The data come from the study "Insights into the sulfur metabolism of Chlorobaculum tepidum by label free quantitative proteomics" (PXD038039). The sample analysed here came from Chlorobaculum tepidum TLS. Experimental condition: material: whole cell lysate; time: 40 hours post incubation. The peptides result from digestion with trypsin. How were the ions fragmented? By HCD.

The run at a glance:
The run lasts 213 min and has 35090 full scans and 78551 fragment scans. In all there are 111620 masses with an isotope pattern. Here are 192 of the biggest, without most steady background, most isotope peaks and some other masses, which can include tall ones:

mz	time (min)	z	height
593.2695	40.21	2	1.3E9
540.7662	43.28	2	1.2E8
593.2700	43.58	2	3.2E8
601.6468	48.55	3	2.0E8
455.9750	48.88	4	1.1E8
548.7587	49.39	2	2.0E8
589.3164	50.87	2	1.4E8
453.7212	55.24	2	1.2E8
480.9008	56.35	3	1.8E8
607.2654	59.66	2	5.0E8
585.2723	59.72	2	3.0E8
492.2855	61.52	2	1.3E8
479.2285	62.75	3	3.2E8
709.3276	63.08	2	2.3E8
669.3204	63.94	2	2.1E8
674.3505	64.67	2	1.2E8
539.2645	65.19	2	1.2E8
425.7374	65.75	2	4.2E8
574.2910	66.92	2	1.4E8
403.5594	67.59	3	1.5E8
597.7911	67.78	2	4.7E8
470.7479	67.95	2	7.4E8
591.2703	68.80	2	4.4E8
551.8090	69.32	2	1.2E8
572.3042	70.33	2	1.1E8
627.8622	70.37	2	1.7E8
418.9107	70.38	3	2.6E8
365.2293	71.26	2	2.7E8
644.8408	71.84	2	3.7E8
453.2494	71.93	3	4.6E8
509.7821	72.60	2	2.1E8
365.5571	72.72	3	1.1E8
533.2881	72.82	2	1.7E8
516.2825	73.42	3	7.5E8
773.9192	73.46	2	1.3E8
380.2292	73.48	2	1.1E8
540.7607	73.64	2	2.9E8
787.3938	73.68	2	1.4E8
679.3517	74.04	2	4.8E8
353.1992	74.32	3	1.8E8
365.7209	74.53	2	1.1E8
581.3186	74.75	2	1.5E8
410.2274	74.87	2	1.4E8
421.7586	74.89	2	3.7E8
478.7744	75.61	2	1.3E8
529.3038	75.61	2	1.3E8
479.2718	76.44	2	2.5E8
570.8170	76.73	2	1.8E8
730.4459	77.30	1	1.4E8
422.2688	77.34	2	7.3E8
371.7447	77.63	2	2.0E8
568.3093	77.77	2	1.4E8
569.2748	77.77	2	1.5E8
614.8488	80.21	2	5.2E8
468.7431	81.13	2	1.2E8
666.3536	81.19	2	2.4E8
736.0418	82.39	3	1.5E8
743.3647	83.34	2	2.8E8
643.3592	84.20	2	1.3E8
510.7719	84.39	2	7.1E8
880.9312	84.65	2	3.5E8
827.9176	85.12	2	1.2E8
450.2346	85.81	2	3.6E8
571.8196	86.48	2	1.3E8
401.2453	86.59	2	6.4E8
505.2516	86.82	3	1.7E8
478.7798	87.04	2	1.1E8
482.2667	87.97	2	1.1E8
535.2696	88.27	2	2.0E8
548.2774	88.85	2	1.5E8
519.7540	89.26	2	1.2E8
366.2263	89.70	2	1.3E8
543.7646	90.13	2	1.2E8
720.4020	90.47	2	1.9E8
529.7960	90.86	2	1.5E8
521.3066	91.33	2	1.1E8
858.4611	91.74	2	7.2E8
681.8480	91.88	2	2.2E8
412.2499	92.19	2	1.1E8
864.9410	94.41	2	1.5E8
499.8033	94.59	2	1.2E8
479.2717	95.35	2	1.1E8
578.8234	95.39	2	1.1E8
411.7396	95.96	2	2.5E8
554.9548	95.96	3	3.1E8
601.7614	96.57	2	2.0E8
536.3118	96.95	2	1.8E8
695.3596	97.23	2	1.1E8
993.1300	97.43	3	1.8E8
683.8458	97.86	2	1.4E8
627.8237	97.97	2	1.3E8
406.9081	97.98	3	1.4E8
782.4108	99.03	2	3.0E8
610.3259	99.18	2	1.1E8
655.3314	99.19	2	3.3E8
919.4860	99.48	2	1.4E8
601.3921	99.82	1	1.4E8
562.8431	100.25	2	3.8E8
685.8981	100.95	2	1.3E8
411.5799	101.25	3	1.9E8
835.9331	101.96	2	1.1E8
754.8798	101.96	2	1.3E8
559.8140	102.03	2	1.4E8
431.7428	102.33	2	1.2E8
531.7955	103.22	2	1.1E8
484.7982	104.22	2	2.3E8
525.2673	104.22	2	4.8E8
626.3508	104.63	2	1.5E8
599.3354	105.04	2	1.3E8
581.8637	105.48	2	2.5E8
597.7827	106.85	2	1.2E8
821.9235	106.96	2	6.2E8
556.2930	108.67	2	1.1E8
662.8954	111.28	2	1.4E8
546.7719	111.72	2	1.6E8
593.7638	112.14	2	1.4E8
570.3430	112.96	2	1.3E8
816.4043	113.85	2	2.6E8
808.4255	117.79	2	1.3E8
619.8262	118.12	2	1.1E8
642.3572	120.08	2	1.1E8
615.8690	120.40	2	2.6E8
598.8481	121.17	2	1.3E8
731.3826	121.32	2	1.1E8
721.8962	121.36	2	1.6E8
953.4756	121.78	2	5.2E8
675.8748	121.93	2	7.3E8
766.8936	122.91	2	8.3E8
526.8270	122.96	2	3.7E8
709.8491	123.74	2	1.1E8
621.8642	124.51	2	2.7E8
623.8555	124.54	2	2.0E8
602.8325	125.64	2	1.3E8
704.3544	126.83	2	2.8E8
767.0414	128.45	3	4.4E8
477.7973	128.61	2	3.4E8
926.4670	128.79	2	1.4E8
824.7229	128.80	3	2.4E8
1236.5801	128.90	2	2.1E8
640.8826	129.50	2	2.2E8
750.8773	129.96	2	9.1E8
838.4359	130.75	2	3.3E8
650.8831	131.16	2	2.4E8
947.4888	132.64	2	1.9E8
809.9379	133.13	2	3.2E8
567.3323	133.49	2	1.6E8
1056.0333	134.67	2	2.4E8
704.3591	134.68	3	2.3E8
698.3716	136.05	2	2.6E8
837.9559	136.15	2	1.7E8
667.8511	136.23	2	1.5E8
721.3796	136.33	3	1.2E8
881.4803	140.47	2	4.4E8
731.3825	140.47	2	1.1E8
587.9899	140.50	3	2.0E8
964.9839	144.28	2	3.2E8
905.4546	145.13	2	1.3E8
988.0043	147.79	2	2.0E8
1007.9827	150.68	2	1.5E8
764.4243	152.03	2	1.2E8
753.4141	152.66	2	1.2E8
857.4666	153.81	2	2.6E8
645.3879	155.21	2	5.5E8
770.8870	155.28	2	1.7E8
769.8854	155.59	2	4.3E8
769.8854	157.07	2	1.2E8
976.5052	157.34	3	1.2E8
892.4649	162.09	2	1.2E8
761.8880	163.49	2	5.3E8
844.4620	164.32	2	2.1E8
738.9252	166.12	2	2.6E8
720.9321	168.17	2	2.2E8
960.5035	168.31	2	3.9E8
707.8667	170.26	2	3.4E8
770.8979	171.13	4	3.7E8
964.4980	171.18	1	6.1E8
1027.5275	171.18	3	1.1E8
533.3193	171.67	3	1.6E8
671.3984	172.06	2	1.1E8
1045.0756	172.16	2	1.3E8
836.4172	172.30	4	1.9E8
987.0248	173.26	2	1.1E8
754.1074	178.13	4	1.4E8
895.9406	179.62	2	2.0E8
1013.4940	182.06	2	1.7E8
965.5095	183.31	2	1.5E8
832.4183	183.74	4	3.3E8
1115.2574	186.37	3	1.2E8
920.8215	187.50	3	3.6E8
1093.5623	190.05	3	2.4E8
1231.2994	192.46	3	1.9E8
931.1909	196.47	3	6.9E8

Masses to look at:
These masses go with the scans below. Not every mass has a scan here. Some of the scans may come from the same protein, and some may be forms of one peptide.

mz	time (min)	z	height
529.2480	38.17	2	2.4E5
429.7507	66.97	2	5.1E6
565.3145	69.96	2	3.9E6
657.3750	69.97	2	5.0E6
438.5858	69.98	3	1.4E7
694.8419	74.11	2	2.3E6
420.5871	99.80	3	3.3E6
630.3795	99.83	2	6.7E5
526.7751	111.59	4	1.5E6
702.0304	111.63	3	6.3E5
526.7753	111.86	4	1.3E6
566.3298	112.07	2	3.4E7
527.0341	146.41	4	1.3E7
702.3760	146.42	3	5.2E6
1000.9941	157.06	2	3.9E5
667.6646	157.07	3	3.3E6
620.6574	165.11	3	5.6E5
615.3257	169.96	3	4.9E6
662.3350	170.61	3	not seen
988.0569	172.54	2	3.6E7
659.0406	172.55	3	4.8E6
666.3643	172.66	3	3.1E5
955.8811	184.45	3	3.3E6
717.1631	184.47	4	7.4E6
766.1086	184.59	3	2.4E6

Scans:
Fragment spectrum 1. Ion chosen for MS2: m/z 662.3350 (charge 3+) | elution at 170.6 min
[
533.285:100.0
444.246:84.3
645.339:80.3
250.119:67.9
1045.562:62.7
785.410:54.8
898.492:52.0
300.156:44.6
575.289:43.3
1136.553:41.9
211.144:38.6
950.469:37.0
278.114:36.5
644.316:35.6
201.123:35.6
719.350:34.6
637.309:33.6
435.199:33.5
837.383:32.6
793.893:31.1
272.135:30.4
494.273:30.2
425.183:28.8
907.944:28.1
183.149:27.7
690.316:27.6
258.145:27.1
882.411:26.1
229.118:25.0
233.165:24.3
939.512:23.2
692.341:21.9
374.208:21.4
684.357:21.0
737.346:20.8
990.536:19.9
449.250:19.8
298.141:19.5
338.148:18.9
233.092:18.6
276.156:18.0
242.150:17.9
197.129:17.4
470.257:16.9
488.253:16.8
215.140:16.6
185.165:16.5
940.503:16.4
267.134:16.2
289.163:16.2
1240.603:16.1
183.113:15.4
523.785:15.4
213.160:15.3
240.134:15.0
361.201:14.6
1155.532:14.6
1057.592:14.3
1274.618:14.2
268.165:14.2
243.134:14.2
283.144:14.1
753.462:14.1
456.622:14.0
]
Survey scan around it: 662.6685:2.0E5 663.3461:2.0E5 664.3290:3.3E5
Candidate: GLEVIEAHWLFDMPAEK
Probability: 99%
Lower-ranked matches: n/a
Peaks accounted for:
ion	m/z
y2-H2O+	258.145
y2+	276.156
internal-PAE	298.141
b3+	300.156
internal-EAH	338.148
y4+	444.246
y5+	575.289
y10++	637.309
y6+	690.316
y12++	737.346
y13++	793.893
y7+	837.383
y15++	907.944
y8+	950.469
y9+	1136.553

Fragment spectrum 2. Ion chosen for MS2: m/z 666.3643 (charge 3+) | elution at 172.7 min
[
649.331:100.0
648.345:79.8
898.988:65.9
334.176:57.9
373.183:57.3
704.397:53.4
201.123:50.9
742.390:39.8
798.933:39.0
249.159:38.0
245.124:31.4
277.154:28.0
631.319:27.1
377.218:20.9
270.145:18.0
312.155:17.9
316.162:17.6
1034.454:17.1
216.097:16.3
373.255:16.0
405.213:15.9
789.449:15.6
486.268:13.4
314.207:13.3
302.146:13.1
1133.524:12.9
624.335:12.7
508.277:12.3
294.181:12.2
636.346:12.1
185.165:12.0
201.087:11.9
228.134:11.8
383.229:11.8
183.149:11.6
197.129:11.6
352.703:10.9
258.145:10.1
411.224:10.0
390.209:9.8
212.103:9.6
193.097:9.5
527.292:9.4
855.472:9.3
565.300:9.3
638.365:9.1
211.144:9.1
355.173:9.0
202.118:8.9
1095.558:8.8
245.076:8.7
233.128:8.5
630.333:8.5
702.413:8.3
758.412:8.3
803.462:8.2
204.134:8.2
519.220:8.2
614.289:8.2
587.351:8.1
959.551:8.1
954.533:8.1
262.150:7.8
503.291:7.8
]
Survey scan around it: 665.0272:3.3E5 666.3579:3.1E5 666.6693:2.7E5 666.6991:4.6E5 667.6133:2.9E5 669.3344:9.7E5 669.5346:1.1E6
Candidate: no confident match

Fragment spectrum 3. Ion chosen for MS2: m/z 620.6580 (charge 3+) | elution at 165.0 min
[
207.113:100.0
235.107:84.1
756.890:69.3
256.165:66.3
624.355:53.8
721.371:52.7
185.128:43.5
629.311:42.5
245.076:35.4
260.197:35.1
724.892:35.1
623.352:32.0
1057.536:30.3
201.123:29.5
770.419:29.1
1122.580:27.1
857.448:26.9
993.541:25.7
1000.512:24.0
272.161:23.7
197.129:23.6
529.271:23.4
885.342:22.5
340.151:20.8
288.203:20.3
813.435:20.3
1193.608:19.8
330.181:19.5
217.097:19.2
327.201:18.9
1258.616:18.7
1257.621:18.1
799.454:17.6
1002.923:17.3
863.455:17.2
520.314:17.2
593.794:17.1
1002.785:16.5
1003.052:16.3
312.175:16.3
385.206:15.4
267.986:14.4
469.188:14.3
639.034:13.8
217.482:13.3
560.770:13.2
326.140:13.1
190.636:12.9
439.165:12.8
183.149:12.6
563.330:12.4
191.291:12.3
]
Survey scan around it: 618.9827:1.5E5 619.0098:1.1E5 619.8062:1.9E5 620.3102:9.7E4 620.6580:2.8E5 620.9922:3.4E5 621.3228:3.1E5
Candidate: FSIAALAEGHDVEM[Oxidation]LLK
Probability: 99%
Lower-ranked matches: n/a
Peaks accounted for:
ion	m/z
internal-IA	185.128
internal-SI	201.123
a2+	207.113
b2-H2O+	217.097
b2+	235.107
internal-IAA	256.165
y2+	260.197
internal-SIA	272.161
internal-AALA	327.201
b3-H2O+	330.181
internal-ALAE	385.206
y4+	520.314
y9++	529.271
y10++	593.794
y11++	629.311
y13++	721.371
y14-CH4SO++	724.892
y14++	756.890
y7-CH4SO+	799.454
y15++	813.435
y7+	863.455
y9-CH4SO+	993.541
y8+	1000.512
y9+	1057.536
y10-CH4SO+	1122.580
y11+	1257.621
y11+ isotope	1258.616

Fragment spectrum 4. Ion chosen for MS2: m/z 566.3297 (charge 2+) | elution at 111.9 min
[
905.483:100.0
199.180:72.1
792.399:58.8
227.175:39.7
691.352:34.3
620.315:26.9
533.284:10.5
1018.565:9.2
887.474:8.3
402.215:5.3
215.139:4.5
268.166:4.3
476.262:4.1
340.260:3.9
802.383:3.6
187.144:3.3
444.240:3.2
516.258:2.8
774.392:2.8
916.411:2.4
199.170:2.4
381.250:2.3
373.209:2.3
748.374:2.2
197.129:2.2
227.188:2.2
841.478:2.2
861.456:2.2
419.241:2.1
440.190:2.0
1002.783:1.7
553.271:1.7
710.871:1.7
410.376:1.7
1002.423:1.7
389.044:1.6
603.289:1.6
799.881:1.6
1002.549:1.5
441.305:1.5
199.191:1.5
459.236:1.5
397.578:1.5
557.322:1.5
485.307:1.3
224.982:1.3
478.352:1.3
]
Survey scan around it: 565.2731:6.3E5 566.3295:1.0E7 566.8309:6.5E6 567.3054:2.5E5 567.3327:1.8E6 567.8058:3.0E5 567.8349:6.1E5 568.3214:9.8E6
Candidate: IILTASGGPFR
Probability: 99%
Lower-ranked matches: n/a
Peaks accounted for:
ion	m/z
internal-LT-CO	187.144
internal-LT-H2O	197.129
a2+	199.180
internal-LT	215.139
b2+	227.175
b3+	340.260
internal-LTAS	373.209
y3-NH3+	402.215
y3+	419.241
b4+	441.305
y9-H2O++	444.240
y4-NH3+	459.236
y4+	476.262
y5-NH3+	516.258
y5+	533.284
prec-H2O++	557.322
y6-NH3+	603.289
y6+	620.315
y7+	691.352
y8-H2O+	774.392
y8+	792.399
y9-H2O+	887.474
y9+	905.483
y10+	1018.565

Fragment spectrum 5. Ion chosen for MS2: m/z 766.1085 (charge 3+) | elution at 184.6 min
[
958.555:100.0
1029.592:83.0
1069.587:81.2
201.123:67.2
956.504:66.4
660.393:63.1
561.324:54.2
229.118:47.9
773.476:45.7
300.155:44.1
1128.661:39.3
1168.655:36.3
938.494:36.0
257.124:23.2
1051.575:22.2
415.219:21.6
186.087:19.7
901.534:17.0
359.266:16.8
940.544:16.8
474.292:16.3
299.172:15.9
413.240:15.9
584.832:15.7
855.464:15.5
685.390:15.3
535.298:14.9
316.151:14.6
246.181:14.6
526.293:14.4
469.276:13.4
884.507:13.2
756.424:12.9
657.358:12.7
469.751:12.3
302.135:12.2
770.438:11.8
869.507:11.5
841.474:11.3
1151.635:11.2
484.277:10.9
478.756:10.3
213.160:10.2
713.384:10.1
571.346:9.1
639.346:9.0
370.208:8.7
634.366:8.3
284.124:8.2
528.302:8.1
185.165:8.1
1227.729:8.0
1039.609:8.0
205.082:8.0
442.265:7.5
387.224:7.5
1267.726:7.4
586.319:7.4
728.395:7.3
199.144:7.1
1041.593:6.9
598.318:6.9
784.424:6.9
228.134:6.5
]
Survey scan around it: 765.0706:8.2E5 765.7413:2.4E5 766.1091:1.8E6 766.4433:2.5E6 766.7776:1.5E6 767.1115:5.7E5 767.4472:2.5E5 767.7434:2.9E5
Candidate: DIALANKETLVVAGQLVSDLVK
Probability: 99%
Lower-ranked matches: n/a
Peaks accounted for:
ion	m/z
internal-LV-CO	185.165
internal-AN	186.087
internal-VV	199.144
a2+	201.123
internal-LV	213.160
internal-VAG	228.134
b2+	229.118
y2+	246.181
internal-AGQ	257.124
internal-VSD-H2O	284.124
internal-LAN	299.172
b3+	300.155
internal-VSD	302.135
internal-SDL	316.151
y3+	359.266
internal-ALAN	370.208
b4+	413.240
internal-LVSD	415.219
y8-H2O++	442.265
b9-H2O++	469.751
y4+	474.292
b9++	478.756
b5+	484.277
b10-H2O++	526.293
b10++	535.298
y5+	561.324
b11++	584.832
b6+	598.318
b12++	634.366
y6+	660.393
y7+	773.476
b8+	855.464
y8-NH3+	884.507
y8+	901.534
b9-H2O+	938.494
y9-H2O+	940.544
b9+	956.504
y9+	958.555
y10+	1029.592
a10+	1041.593
b10-H2O+	1051.575
b10+	1069.587
y11+	1128.661
b11-NH3+	1151.635
b11+	1168.655
y12+	1227.729
b12+	1267.726

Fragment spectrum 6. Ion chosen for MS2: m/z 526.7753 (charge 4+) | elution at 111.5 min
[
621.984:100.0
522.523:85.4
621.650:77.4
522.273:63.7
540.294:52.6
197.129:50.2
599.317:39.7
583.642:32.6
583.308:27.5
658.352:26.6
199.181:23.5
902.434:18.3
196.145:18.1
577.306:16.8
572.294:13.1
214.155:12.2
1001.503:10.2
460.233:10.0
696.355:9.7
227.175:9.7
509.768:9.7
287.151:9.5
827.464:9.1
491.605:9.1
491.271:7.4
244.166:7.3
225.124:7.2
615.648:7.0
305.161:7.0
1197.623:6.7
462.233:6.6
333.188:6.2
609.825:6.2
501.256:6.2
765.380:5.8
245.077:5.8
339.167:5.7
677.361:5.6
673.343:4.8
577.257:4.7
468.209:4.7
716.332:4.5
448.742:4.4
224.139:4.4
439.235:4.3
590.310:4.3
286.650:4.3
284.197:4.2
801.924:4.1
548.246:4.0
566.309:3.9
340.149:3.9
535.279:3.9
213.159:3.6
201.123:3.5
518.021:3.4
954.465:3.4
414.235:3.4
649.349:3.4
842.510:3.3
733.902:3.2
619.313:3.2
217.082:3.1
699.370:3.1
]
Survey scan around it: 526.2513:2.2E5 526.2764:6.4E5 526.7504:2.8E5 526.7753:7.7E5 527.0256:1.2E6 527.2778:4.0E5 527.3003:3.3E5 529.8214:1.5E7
Candidate: QIDEFRPSLVSVRDEASR
Probability: 99%
Lower-ranked matches: n/a
Peaks accounted for:
ion	m/z
internal-SL	201.123
internal-LV	213.159
a2+	214.155
internal-DE-CO	217.082
b2-H2O+	224.139
b2-NH3+	225.124
internal-DE	245.077
y3+	333.188
b3-H2O+	339.167
b3-NH3+	340.149
y12+++	439.235
y8++	460.233
y4+	462.233
b4-H2O+	468.209
y13+++	491.271
y13+++ isotope	491.605
y9-NH3++	501.256
y9++	509.768
prec-H2O++++	522.273
prec-NH3++++	522.523
y14+++	540.294
internal-DEFR	548.246
y10++	566.309
y5+	577.257
y15+++	583.308
y15+++ isotope	583.642
y11++	609.825
y16+++	621.650
y16+++ isotope	621.984
y12-H2O++	649.349
y12++	658.352
b12-H2O++	677.361
y6-NH3+	716.332
y8-NH3+	902.434
y9-NH3+	1001.503

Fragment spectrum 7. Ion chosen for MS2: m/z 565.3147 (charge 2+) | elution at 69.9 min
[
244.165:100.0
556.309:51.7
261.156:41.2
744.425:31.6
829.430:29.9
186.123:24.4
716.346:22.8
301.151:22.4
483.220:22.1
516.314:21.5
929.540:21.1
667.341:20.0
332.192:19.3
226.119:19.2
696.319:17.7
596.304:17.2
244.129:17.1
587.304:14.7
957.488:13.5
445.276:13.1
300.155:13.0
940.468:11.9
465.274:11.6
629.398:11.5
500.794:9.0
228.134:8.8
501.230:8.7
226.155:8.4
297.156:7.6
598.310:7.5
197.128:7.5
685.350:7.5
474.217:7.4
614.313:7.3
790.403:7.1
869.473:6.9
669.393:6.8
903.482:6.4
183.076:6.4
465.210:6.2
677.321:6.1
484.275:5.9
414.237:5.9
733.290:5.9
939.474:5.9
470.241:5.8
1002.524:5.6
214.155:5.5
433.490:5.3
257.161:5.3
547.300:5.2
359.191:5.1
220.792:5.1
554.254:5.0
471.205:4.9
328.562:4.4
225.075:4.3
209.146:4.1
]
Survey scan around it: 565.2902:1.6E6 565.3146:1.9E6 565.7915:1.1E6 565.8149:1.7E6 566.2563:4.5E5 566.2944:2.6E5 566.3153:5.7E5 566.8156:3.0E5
Candidate: EAGKDIALANK
Probability: 99%
Lower-ranked matches: n/a
Peaks accounted for:
ion	m/z
b2-H2O+	183.076
internal-GK	186.123
y2-NH3+	244.129
internal-AGK	257.161
y2+	261.156
internal-DIA	300.155
internal-GKD	301.151
y3+	332.192
internal-GKDI	414.237
y4+	445.276
y9++	465.274
b5-H2O+	483.220
y10++	500.794
b5+	501.230
y5+	516.314
prec-H2O++	556.309
b6-H2O+	596.304
b6+	614.313
y6+	629.398
b7-H2O+	667.341
b7+	685.350
y7+	744.425
b9+	869.473
y9+	929.540

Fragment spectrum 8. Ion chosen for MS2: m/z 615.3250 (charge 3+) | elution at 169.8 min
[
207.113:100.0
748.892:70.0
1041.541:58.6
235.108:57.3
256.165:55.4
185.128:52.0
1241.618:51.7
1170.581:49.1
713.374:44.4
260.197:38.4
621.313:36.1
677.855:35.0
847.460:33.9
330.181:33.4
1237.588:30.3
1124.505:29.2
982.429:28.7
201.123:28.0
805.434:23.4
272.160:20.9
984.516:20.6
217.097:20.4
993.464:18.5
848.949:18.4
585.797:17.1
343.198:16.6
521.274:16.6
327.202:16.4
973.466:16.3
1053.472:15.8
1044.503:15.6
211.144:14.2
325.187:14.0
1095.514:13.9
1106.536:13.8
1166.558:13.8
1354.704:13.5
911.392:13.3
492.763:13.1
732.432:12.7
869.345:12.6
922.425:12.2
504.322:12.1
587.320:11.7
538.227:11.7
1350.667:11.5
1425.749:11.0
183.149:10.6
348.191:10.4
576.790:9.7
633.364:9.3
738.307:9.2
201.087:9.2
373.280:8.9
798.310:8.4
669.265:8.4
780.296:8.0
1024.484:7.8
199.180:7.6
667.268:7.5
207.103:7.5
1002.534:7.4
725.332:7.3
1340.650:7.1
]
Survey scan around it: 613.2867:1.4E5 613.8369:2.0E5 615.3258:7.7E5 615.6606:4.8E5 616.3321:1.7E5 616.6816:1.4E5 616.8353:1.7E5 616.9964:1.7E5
Compared with scan 3, the neutral mass is about 16.00 Da lighter. Shared peaks include that scan's b2+ and y2+. Moved by the same mass, divided by the ion's charge: that scan's y4+ to 504.322, y7+ to 847.460, y8+ to 984.516, y9+ to 1041.541, y9++ to 521.274.
Candidate: FSIAALAEGHDVEMLLK
Probability: 99%
Lower-ranked matches: n/a
Peaks accounted for:
ion	m/z
internal-IA	185.128
internal-AE	201.087
internal-SI	201.123
a2+	207.113
b2-H2O+	217.097
b2+	235.108
internal-IAA	256.165
y2+	260.197
internal-SIA	272.160
internal-AALA	327.202
b3-H2O+	330.181
internal-SIAA	343.198
b3+	348.191
y3+	373.280
y8++	492.763
y4+	504.322
y9++	521.274
y10-H2O++	576.790
y10++	585.797
y11++	621.313
y5+	633.364
y12++	677.855
y13++	713.374
y6+	732.432
y14++	748.892
y15++	805.434
y7+	847.460
y16++	848.949
y8+	984.516
y9+	1041.541
y10+	1170.581
y11+	1241.618
b13+	1340.650
y12+	1354.704
y13+	1425.749

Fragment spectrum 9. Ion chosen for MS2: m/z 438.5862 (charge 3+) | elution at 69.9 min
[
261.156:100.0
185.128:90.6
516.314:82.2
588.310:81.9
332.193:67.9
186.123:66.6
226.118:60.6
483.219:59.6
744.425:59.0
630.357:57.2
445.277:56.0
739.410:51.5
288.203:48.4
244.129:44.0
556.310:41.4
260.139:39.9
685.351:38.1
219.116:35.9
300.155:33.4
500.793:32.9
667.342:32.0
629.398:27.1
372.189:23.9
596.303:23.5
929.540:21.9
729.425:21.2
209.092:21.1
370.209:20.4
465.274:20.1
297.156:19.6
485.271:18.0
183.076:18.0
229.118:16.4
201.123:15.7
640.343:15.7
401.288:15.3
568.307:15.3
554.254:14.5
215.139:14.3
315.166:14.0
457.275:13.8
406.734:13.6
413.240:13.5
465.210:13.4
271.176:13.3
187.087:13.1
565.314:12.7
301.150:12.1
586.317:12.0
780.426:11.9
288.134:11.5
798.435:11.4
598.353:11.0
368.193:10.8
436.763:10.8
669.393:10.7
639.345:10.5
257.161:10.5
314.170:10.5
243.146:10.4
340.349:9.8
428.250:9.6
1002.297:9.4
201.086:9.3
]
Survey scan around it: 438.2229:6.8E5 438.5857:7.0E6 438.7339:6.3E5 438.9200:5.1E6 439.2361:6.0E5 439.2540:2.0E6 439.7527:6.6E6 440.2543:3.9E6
Against scan 7, this peptide measures about 184.12 Da heavier. The two peak together, so the shorter may have broken off the longer in the ion source. Recurring here: that scan's y3+, y4+, y5+, y6+, y7+, y9+, y9++ and y10++. Moved by the same mass: scan 7's b5+ to 685.351 (b7+ here), b6+ to 798.435 (b8+ here).
Candidate: AIEAGKDIALANK
Probability: 99%
Lower-ranked matches: n/a
Peaks accounted for:
ion	m/z
internal-EA-H2O	183.076
b2+	185.128
internal-GK	186.123
internal-EA	201.086
internal-DI-CO	201.123
internal-DI	229.118
y2-H2O+	243.146
y2-NH3+	244.129
internal-AGK	257.161
y2+	261.156
internal-DIA	300.155
internal-GKD	301.150
b3+	314.170
y3-NH3+	315.166
y3+	332.193
internal-ALAN	370.209
internal-AGKD	372.189
internal-DIAL	413.240
y4-NH3+	428.250
y8++	436.763
y4+	445.277
y9++	465.274
y10++	500.793
y5+	516.314
y11-H2O++	556.310
y11++	565.314
y6+	629.398
b7-H2O+	667.342
b7+	685.351
y7+	744.425
b8-H2O+	780.426
b8+	798.435
y9+	929.540

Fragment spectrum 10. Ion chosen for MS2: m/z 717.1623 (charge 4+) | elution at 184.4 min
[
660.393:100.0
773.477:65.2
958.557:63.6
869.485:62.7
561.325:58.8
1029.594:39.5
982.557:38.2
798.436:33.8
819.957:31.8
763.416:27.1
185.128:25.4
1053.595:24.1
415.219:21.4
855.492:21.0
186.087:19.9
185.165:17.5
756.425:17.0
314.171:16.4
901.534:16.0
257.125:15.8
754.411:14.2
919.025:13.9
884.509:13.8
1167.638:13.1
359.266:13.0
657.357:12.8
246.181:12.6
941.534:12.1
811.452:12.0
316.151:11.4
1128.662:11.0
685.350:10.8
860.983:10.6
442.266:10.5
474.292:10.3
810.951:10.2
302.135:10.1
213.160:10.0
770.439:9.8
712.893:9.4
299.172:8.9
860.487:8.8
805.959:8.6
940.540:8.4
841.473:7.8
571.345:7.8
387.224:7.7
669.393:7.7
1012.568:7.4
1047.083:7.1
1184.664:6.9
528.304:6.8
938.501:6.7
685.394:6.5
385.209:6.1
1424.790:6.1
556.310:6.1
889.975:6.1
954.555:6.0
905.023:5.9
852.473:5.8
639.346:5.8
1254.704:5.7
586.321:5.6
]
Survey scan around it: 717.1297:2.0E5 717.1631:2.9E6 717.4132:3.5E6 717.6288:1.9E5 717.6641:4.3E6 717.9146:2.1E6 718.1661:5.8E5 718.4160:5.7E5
Relative to scan 5, this peptide measures about 569.32 Da heavier. Shared peaks include that scan's y4+, y5+, y6+, y7+, y8+, y9+, y10+ and y11+. Moved by the same mass, divided by the ion's charge: scan 5's b2+ to 798.436 (b8+ here), b4+ to 982.557 (b10+ here), b5+ to 1053.595 (b11+ here), b6+ to 1167.638 (b12+ here), b9++ to 763.416 (b15++ here).
Candidate: AIEAGKDIALANKETLVVAGQLVSDLVK
Probability: 99%
Lower-ranked matches: n/a
Peaks accounted for:
ion	m/z
b2+	185.128
internal-LV-CO	185.165
internal-AN	186.087
internal-LV	213.160
y2+	246.181
internal-AGQ	257.125
internal-LAN	299.172
internal-VSD	302.135
b3+	314.171
internal-SDL	316.151
y3+	359.266
b4+	385.209
internal-LVSD	415.219
y8-H2O++	442.266
y4+	474.292
y5+	561.325
a7+	657.357
y6+	660.393
b7+	685.350
b14++	712.893
b15-H2O++	754.411
b15++	763.416
a8+	770.439
y7+	773.477
b8+	798.436
b16-H2O++	810.951
b16-NH3++	811.452
b16++	819.957
b17-H2O++	860.487
b17-NH3++	860.983
y8-NH3+	884.509
y8+	901.534
b18++	919.025
y9-H2O+	940.540
y9-NH3+	941.534
y9+	958.557
b10+	982.557
y10-NH3+	1012.568
y10+	1029.594
b21++	1047.083
b11+	1053.595
y11+	1128.662
b12+	1167.638

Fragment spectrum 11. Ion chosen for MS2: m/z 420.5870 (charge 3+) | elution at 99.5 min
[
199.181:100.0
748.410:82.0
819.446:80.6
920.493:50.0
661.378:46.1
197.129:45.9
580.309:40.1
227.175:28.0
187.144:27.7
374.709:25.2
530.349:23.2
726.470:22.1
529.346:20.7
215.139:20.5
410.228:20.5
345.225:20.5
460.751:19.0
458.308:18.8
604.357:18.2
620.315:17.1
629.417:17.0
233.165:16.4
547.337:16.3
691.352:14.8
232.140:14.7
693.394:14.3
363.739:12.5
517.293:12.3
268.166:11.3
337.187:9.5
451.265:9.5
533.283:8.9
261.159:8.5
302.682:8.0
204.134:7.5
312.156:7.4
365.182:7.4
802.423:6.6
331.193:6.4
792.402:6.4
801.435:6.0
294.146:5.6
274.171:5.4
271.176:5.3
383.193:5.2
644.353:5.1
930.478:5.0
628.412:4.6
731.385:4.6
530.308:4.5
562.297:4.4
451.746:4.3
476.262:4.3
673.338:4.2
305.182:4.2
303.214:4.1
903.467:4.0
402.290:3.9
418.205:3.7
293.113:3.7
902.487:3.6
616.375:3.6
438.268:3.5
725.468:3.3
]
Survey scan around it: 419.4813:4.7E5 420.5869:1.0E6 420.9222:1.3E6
Against scan 4, this peptide measures about 128.09 Da heavier. The peaks in common include that scan's b2+. Shifted by that mass: scan 4's y3+ to 547.337 (y4+ here), y4+ to 604.357 (y5+ here), y5+ to 661.378 (y6+ here), y6+ to 748.410 (y7+ here), y7+ to 819.446 (y8+ here).
Candidate: IILTASGGPFRK
Probability: 99%
Lower-ranked matches: n/a
Peaks accounted for:
ion	m/z
internal-LT-CO	187.144
internal-LT-H2O	197.129
a2+	199.181
internal-LT	215.139
b2+	227.175
y4++	274.171
y5++	302.682
y2+	303.214
y6++	331.193
y7++	374.709
y8++	410.228
y9-H2O++	451.746
y9++	460.751
y10++	517.293
y4-NH3+	530.308
y4+	547.337
y5+	604.357
y6-NH3+	644.353
y6+	661.378
y7-NH3+	731.385
y7+	748.410
y8-H2O+	801.435
y8-NH3+	802.423
y8+	819.446
y9-H2O+	902.487
y9-NH3+	903.467
y9+	920.493

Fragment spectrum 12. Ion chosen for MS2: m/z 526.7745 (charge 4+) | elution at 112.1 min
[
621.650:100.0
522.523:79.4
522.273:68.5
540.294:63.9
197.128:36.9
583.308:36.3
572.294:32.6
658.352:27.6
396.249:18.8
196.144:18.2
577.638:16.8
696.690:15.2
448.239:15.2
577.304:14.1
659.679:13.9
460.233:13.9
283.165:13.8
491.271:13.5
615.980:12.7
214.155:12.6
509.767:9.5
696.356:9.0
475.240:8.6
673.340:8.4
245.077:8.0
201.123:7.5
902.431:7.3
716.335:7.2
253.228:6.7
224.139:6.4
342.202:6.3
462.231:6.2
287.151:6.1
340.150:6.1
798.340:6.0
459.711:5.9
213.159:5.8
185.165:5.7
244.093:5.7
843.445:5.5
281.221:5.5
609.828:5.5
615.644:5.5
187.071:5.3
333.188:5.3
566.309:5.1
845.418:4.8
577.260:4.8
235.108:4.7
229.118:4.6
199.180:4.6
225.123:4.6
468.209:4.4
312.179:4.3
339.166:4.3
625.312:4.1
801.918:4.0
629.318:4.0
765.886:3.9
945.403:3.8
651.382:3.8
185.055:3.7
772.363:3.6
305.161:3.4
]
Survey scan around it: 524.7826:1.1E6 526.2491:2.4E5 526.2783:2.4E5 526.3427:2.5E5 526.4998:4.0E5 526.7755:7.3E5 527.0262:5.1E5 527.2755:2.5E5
Same precursor as scan 6. The peaks in common include scan 6's y9++, y10++, y11++, y12++, y13+++, y14+++, y15+++ and y16+++.
Candidate: QIDEFRPSLVSVRDEASR
Probability: 99%
Lower-ranked matches: n/a
Peaks accounted for:
ion	m/z
internal-LV-CO	185.165
internal-SL	201.123
internal-LV	213.159
a2+	214.155
b2-H2O+	224.139
b2-NH3+	225.123
internal-ID	229.118
internal-DE	245.077
y3+	333.188
b3-H2O+	339.166
b3-NH3+	340.150
y8++	460.233
y4+	462.231
b4-H2O+	468.209
y13+++	491.271
y9++	509.767
prec-H2O++++	522.273
prec-NH3++++	522.523
y14+++	540.294
y10++	566.309
y5+	577.260
y15+++	583.308
y11++	609.828
y16+++	621.650
y12++	658.352
y6-NH3+	716.335
b6-NH3+	772.363
y8-NH3+	902.431

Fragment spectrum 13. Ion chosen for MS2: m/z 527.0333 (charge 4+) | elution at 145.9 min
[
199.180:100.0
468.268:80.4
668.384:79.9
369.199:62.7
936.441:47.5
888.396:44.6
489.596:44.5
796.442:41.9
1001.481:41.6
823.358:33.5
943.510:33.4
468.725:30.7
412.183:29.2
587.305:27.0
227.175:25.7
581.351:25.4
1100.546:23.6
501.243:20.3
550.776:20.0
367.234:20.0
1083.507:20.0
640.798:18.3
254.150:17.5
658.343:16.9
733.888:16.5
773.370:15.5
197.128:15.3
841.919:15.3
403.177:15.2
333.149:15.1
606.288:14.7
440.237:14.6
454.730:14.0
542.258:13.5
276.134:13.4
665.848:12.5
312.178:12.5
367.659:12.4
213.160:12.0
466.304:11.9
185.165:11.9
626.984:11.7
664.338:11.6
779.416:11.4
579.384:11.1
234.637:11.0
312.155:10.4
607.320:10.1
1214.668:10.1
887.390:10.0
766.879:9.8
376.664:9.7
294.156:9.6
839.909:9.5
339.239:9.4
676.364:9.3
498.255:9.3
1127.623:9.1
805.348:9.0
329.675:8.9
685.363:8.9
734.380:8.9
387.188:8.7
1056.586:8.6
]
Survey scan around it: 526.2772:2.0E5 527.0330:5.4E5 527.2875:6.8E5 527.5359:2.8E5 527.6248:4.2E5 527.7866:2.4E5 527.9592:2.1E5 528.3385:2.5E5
Candidate: LLPVDSEHSAIFQSLVGHR
Probability: 99%
Lower-ranked matches: n/a
Peaks accounted for:
ion	m/z
internal-LV-CO	185.165
internal-PV	197.128
a2+	199.180
internal-LV	213.160
b2+	227.175
y4++	234.637
internal-FQ	276.134
internal-VGH	294.156
internal-PVD	312.155
y2+	312.178
y3+	369.199
y4+	468.268
y5+	581.351
y17+++	626.984
y6+	668.384
y12++	676.364
y7-NH3+	779.416
y7+	796.442
y15++	841.919
y8+	943.510
y9+	1056.586
y10+	1127.623
y11+	1214.668
Probable co-eluting peptide: LPGVIVLDDAFQHR, 3+, precursor 527.29. Ions: b4+ 367.234, y3+ 440.237, b6+ 579.384, y4+ 587.305, y5+ 658.343, y6+ 773.370, y7+ 888.396, y8+ 1001.481, y9+ 1100.546

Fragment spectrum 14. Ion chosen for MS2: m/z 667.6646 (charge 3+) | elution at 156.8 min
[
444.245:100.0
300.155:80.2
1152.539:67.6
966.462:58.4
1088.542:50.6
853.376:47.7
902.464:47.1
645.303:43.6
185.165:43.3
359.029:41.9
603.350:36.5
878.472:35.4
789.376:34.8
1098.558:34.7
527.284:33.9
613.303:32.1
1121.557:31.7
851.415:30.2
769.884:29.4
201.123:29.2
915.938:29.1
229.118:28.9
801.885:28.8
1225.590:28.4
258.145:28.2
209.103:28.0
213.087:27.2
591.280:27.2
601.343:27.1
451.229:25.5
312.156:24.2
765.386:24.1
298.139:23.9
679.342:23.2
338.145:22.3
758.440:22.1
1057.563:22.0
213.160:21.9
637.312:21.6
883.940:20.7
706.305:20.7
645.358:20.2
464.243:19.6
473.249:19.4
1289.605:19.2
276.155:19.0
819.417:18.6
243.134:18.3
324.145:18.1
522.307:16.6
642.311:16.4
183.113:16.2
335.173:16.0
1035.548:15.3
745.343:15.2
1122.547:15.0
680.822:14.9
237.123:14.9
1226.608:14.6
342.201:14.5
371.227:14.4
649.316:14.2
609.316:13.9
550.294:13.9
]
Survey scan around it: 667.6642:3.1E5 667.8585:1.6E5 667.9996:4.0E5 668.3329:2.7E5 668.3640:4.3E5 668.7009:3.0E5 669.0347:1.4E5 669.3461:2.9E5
Against scan 1, this peptide measures about 15.99 Da heavier. The peaks in common include scan 1's b3+, y2+ and y4+. Moved by the same mass: scan 1's y5+ to 591.280, y6+ to 706.305, y7+ to 853.376, y8+ to 966.462, y9+ to 1152.539.
Candidate: GLEVIEAHWLFDM[Oxidation]PAEK
Probability: 99%
Lower-ranked matches: n/a
Peaks accounted for:
ion	m/z
y2-H2O+	258.145
y2+	276.155
internal-PAE	298.139
b3+	300.155
internal-EAH	338.145
internal-LEV	342.201
y4+	444.245
internal-IEAH	451.229
y5-CH4SO+	527.284
y5+	591.280
y10-CH4SO++	613.303
y6-CH4SO+	642.311
y10++	645.303
y11++	680.822
y6+	706.305
y12++	745.343
y13-CH4SO++	769.884
y7-CH4SO+	789.376
y13++	801.885
y14-CH4SO++	819.417
y14++	851.415
y7+	853.376
y15-CH4SO++	883.940
y8-CH4SO+	902.464
y15++	915.938
y8+	966.462
y9-CH4SO+	1088.542
y9+	1152.539
y10+	1289.605

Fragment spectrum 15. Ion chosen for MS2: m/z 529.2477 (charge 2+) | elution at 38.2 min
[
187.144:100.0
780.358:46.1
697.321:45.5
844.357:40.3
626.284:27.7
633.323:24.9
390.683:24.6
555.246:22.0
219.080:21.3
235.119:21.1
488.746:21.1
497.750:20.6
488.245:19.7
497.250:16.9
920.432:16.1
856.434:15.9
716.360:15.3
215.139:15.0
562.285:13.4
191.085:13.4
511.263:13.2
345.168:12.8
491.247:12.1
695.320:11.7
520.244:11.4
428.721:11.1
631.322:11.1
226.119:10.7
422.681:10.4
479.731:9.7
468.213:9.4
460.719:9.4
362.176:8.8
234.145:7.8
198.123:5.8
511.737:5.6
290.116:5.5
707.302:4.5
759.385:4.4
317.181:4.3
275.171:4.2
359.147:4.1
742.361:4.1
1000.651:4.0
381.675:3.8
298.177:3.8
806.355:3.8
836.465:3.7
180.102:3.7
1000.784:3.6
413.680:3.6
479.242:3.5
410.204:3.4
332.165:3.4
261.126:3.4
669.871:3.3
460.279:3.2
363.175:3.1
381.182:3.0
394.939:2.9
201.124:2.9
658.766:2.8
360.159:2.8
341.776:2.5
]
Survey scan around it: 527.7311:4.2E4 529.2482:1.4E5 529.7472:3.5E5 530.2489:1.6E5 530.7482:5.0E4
Candidate: HPQWSM[Oxidation]GAK
Probability: 90%
Lower-ranked matches: n/a
Peaks accounted for:
ion	m/z
y2-NH3+	201.124
b2+	235.119
y3+	275.171
b3-H2O+	345.168
b3+	363.175
y8-CH4SO++	428.721
y8++	460.719
prec-CH4SO++	497.250
prec-CH4SO++ isotope	497.750
prec-H2O++	520.244
y6-CH4SO+	631.322
y6+	695.320
y7-NH3+	806.355
y8-CH4SO+	856.434
y8+	920.432
Probable co-eluting peptide: TLM[Oxidation]AASSM[Oxidation]SK, 2+, precursor 529.75. Ions: b2+ 215.139, y2+ 234.145, b3+ 362.176, y3+ 381.182, y4+ 468.213, y5+ 555.246, y6+ 626.284, y7+ 697.321, y8+ 844.357

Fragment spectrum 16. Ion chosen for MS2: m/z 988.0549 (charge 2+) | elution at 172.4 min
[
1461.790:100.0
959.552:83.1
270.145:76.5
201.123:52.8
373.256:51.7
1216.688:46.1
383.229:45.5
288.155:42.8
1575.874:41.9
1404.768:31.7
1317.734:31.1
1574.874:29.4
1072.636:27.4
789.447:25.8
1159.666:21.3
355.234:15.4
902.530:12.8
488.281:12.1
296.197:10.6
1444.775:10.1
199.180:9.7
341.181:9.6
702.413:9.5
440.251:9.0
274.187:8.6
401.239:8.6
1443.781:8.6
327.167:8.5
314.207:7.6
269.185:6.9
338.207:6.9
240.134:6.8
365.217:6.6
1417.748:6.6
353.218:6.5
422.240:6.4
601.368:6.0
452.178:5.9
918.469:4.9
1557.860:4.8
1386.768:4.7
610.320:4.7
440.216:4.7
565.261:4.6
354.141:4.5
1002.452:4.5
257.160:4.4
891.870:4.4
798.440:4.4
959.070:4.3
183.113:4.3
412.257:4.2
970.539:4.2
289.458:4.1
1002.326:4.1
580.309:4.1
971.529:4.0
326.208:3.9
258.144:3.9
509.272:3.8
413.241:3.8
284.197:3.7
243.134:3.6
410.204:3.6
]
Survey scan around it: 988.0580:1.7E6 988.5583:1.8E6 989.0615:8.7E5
Candidate: SLSILGSTGSIGLSTLDVVR
Probability: 99%
Lower-ranked matches: n/a
Peaks accounted for:
ion	m/z
b2-H2O+	183.113
b2+	201.123
internal-LGS-H2O	240.134
y2-NH3+	257.160
internal-LGS	258.144
b3-H2O+	270.145
y2+	274.187
internal-ILG	284.197
b3+	288.155
internal-LSI-H2O	296.197
internal-LSI	314.207
y3+	373.256
b4-H2O+	383.229
b4+	401.239
y4+	488.281
y5+	601.368
y6+	702.413
y7+	789.447
b9-H2O+	798.440
y8+	902.530
y9+	959.552
y10+	1072.636
y11+	1159.666
y12+	1216.688
y13+	1317.734
y14-H2O+	1386.768
y14+	1404.768
y15-H2O+	1443.781
y15-NH3+	1444.775
y15+	1461.790
y16-NH3+	1557.860
y16+	1574.874
y16+ isotope	1575.874

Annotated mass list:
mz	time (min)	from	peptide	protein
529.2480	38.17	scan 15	HPQWSM[Oxidation]GAK	dxr
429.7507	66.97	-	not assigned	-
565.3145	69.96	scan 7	EAGKDIALANK	dxr
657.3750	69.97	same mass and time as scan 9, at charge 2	AIEAGKDIALANK	dxr
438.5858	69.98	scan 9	AIEAGKDIALANK	dxr
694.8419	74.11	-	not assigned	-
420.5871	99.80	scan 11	IILTASGGPFRK	dxr
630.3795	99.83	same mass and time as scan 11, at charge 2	IILTASGGPFRK	dxr
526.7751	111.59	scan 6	QIDEFRPSLVSVRDEASR	dxr
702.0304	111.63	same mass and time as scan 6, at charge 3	QIDEFRPSLVSVRDEASR	dxr
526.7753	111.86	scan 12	QIDEFRPSLVSVRDEASR	dxr
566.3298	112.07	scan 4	IILTASGGPFR	dxr
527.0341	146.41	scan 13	LLPVDSEHSAIFQSLVGHR	dxr
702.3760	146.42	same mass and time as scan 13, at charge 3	LLPVDSEHSAIFQSLVGHR	dxr
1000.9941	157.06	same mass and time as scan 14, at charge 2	GLEVIEAHWLFDM[Oxidation]PAEK	dxr
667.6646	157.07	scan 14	GLEVIEAHWLFDM[Oxidation]PAEK	dxr
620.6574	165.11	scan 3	FSIAALAEGHDVEM[Oxidation]LLK	dxr
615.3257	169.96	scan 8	FSIAALAEGHDVEMLLK	dxr
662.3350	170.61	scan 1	GLEVIEAHWLFDMPAEK	dxr
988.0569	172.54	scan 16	SLSILGSTGSIGLSTLDVVR	dxr
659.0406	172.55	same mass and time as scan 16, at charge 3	SLSILGSTGSIGLSTLDVVR	dxr
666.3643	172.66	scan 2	not assigned	-
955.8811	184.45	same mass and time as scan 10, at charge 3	AIEAGKDIALANKETLVVAGQLVSDLVK	dxr
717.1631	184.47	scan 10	AIEAGKDIALANKETLVVAGQLVSDLVK	dxr
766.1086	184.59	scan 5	DIALANKETLVVAGQLVSDLVK	dxr

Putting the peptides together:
- Scans 1, 3, 4, 5, 6, 7, 8, 9, 10, 11, 12, 13, 14, 15 and 16: 12 peptides of 1-deoxy-D-xylulose 5-phosphate reductoisomerase (dxr, Q8KG43). These scans cover residues 3-22, 28-62, 111-138, 144-162, 169-180, 197-205 and 217-233 of its 382 residues.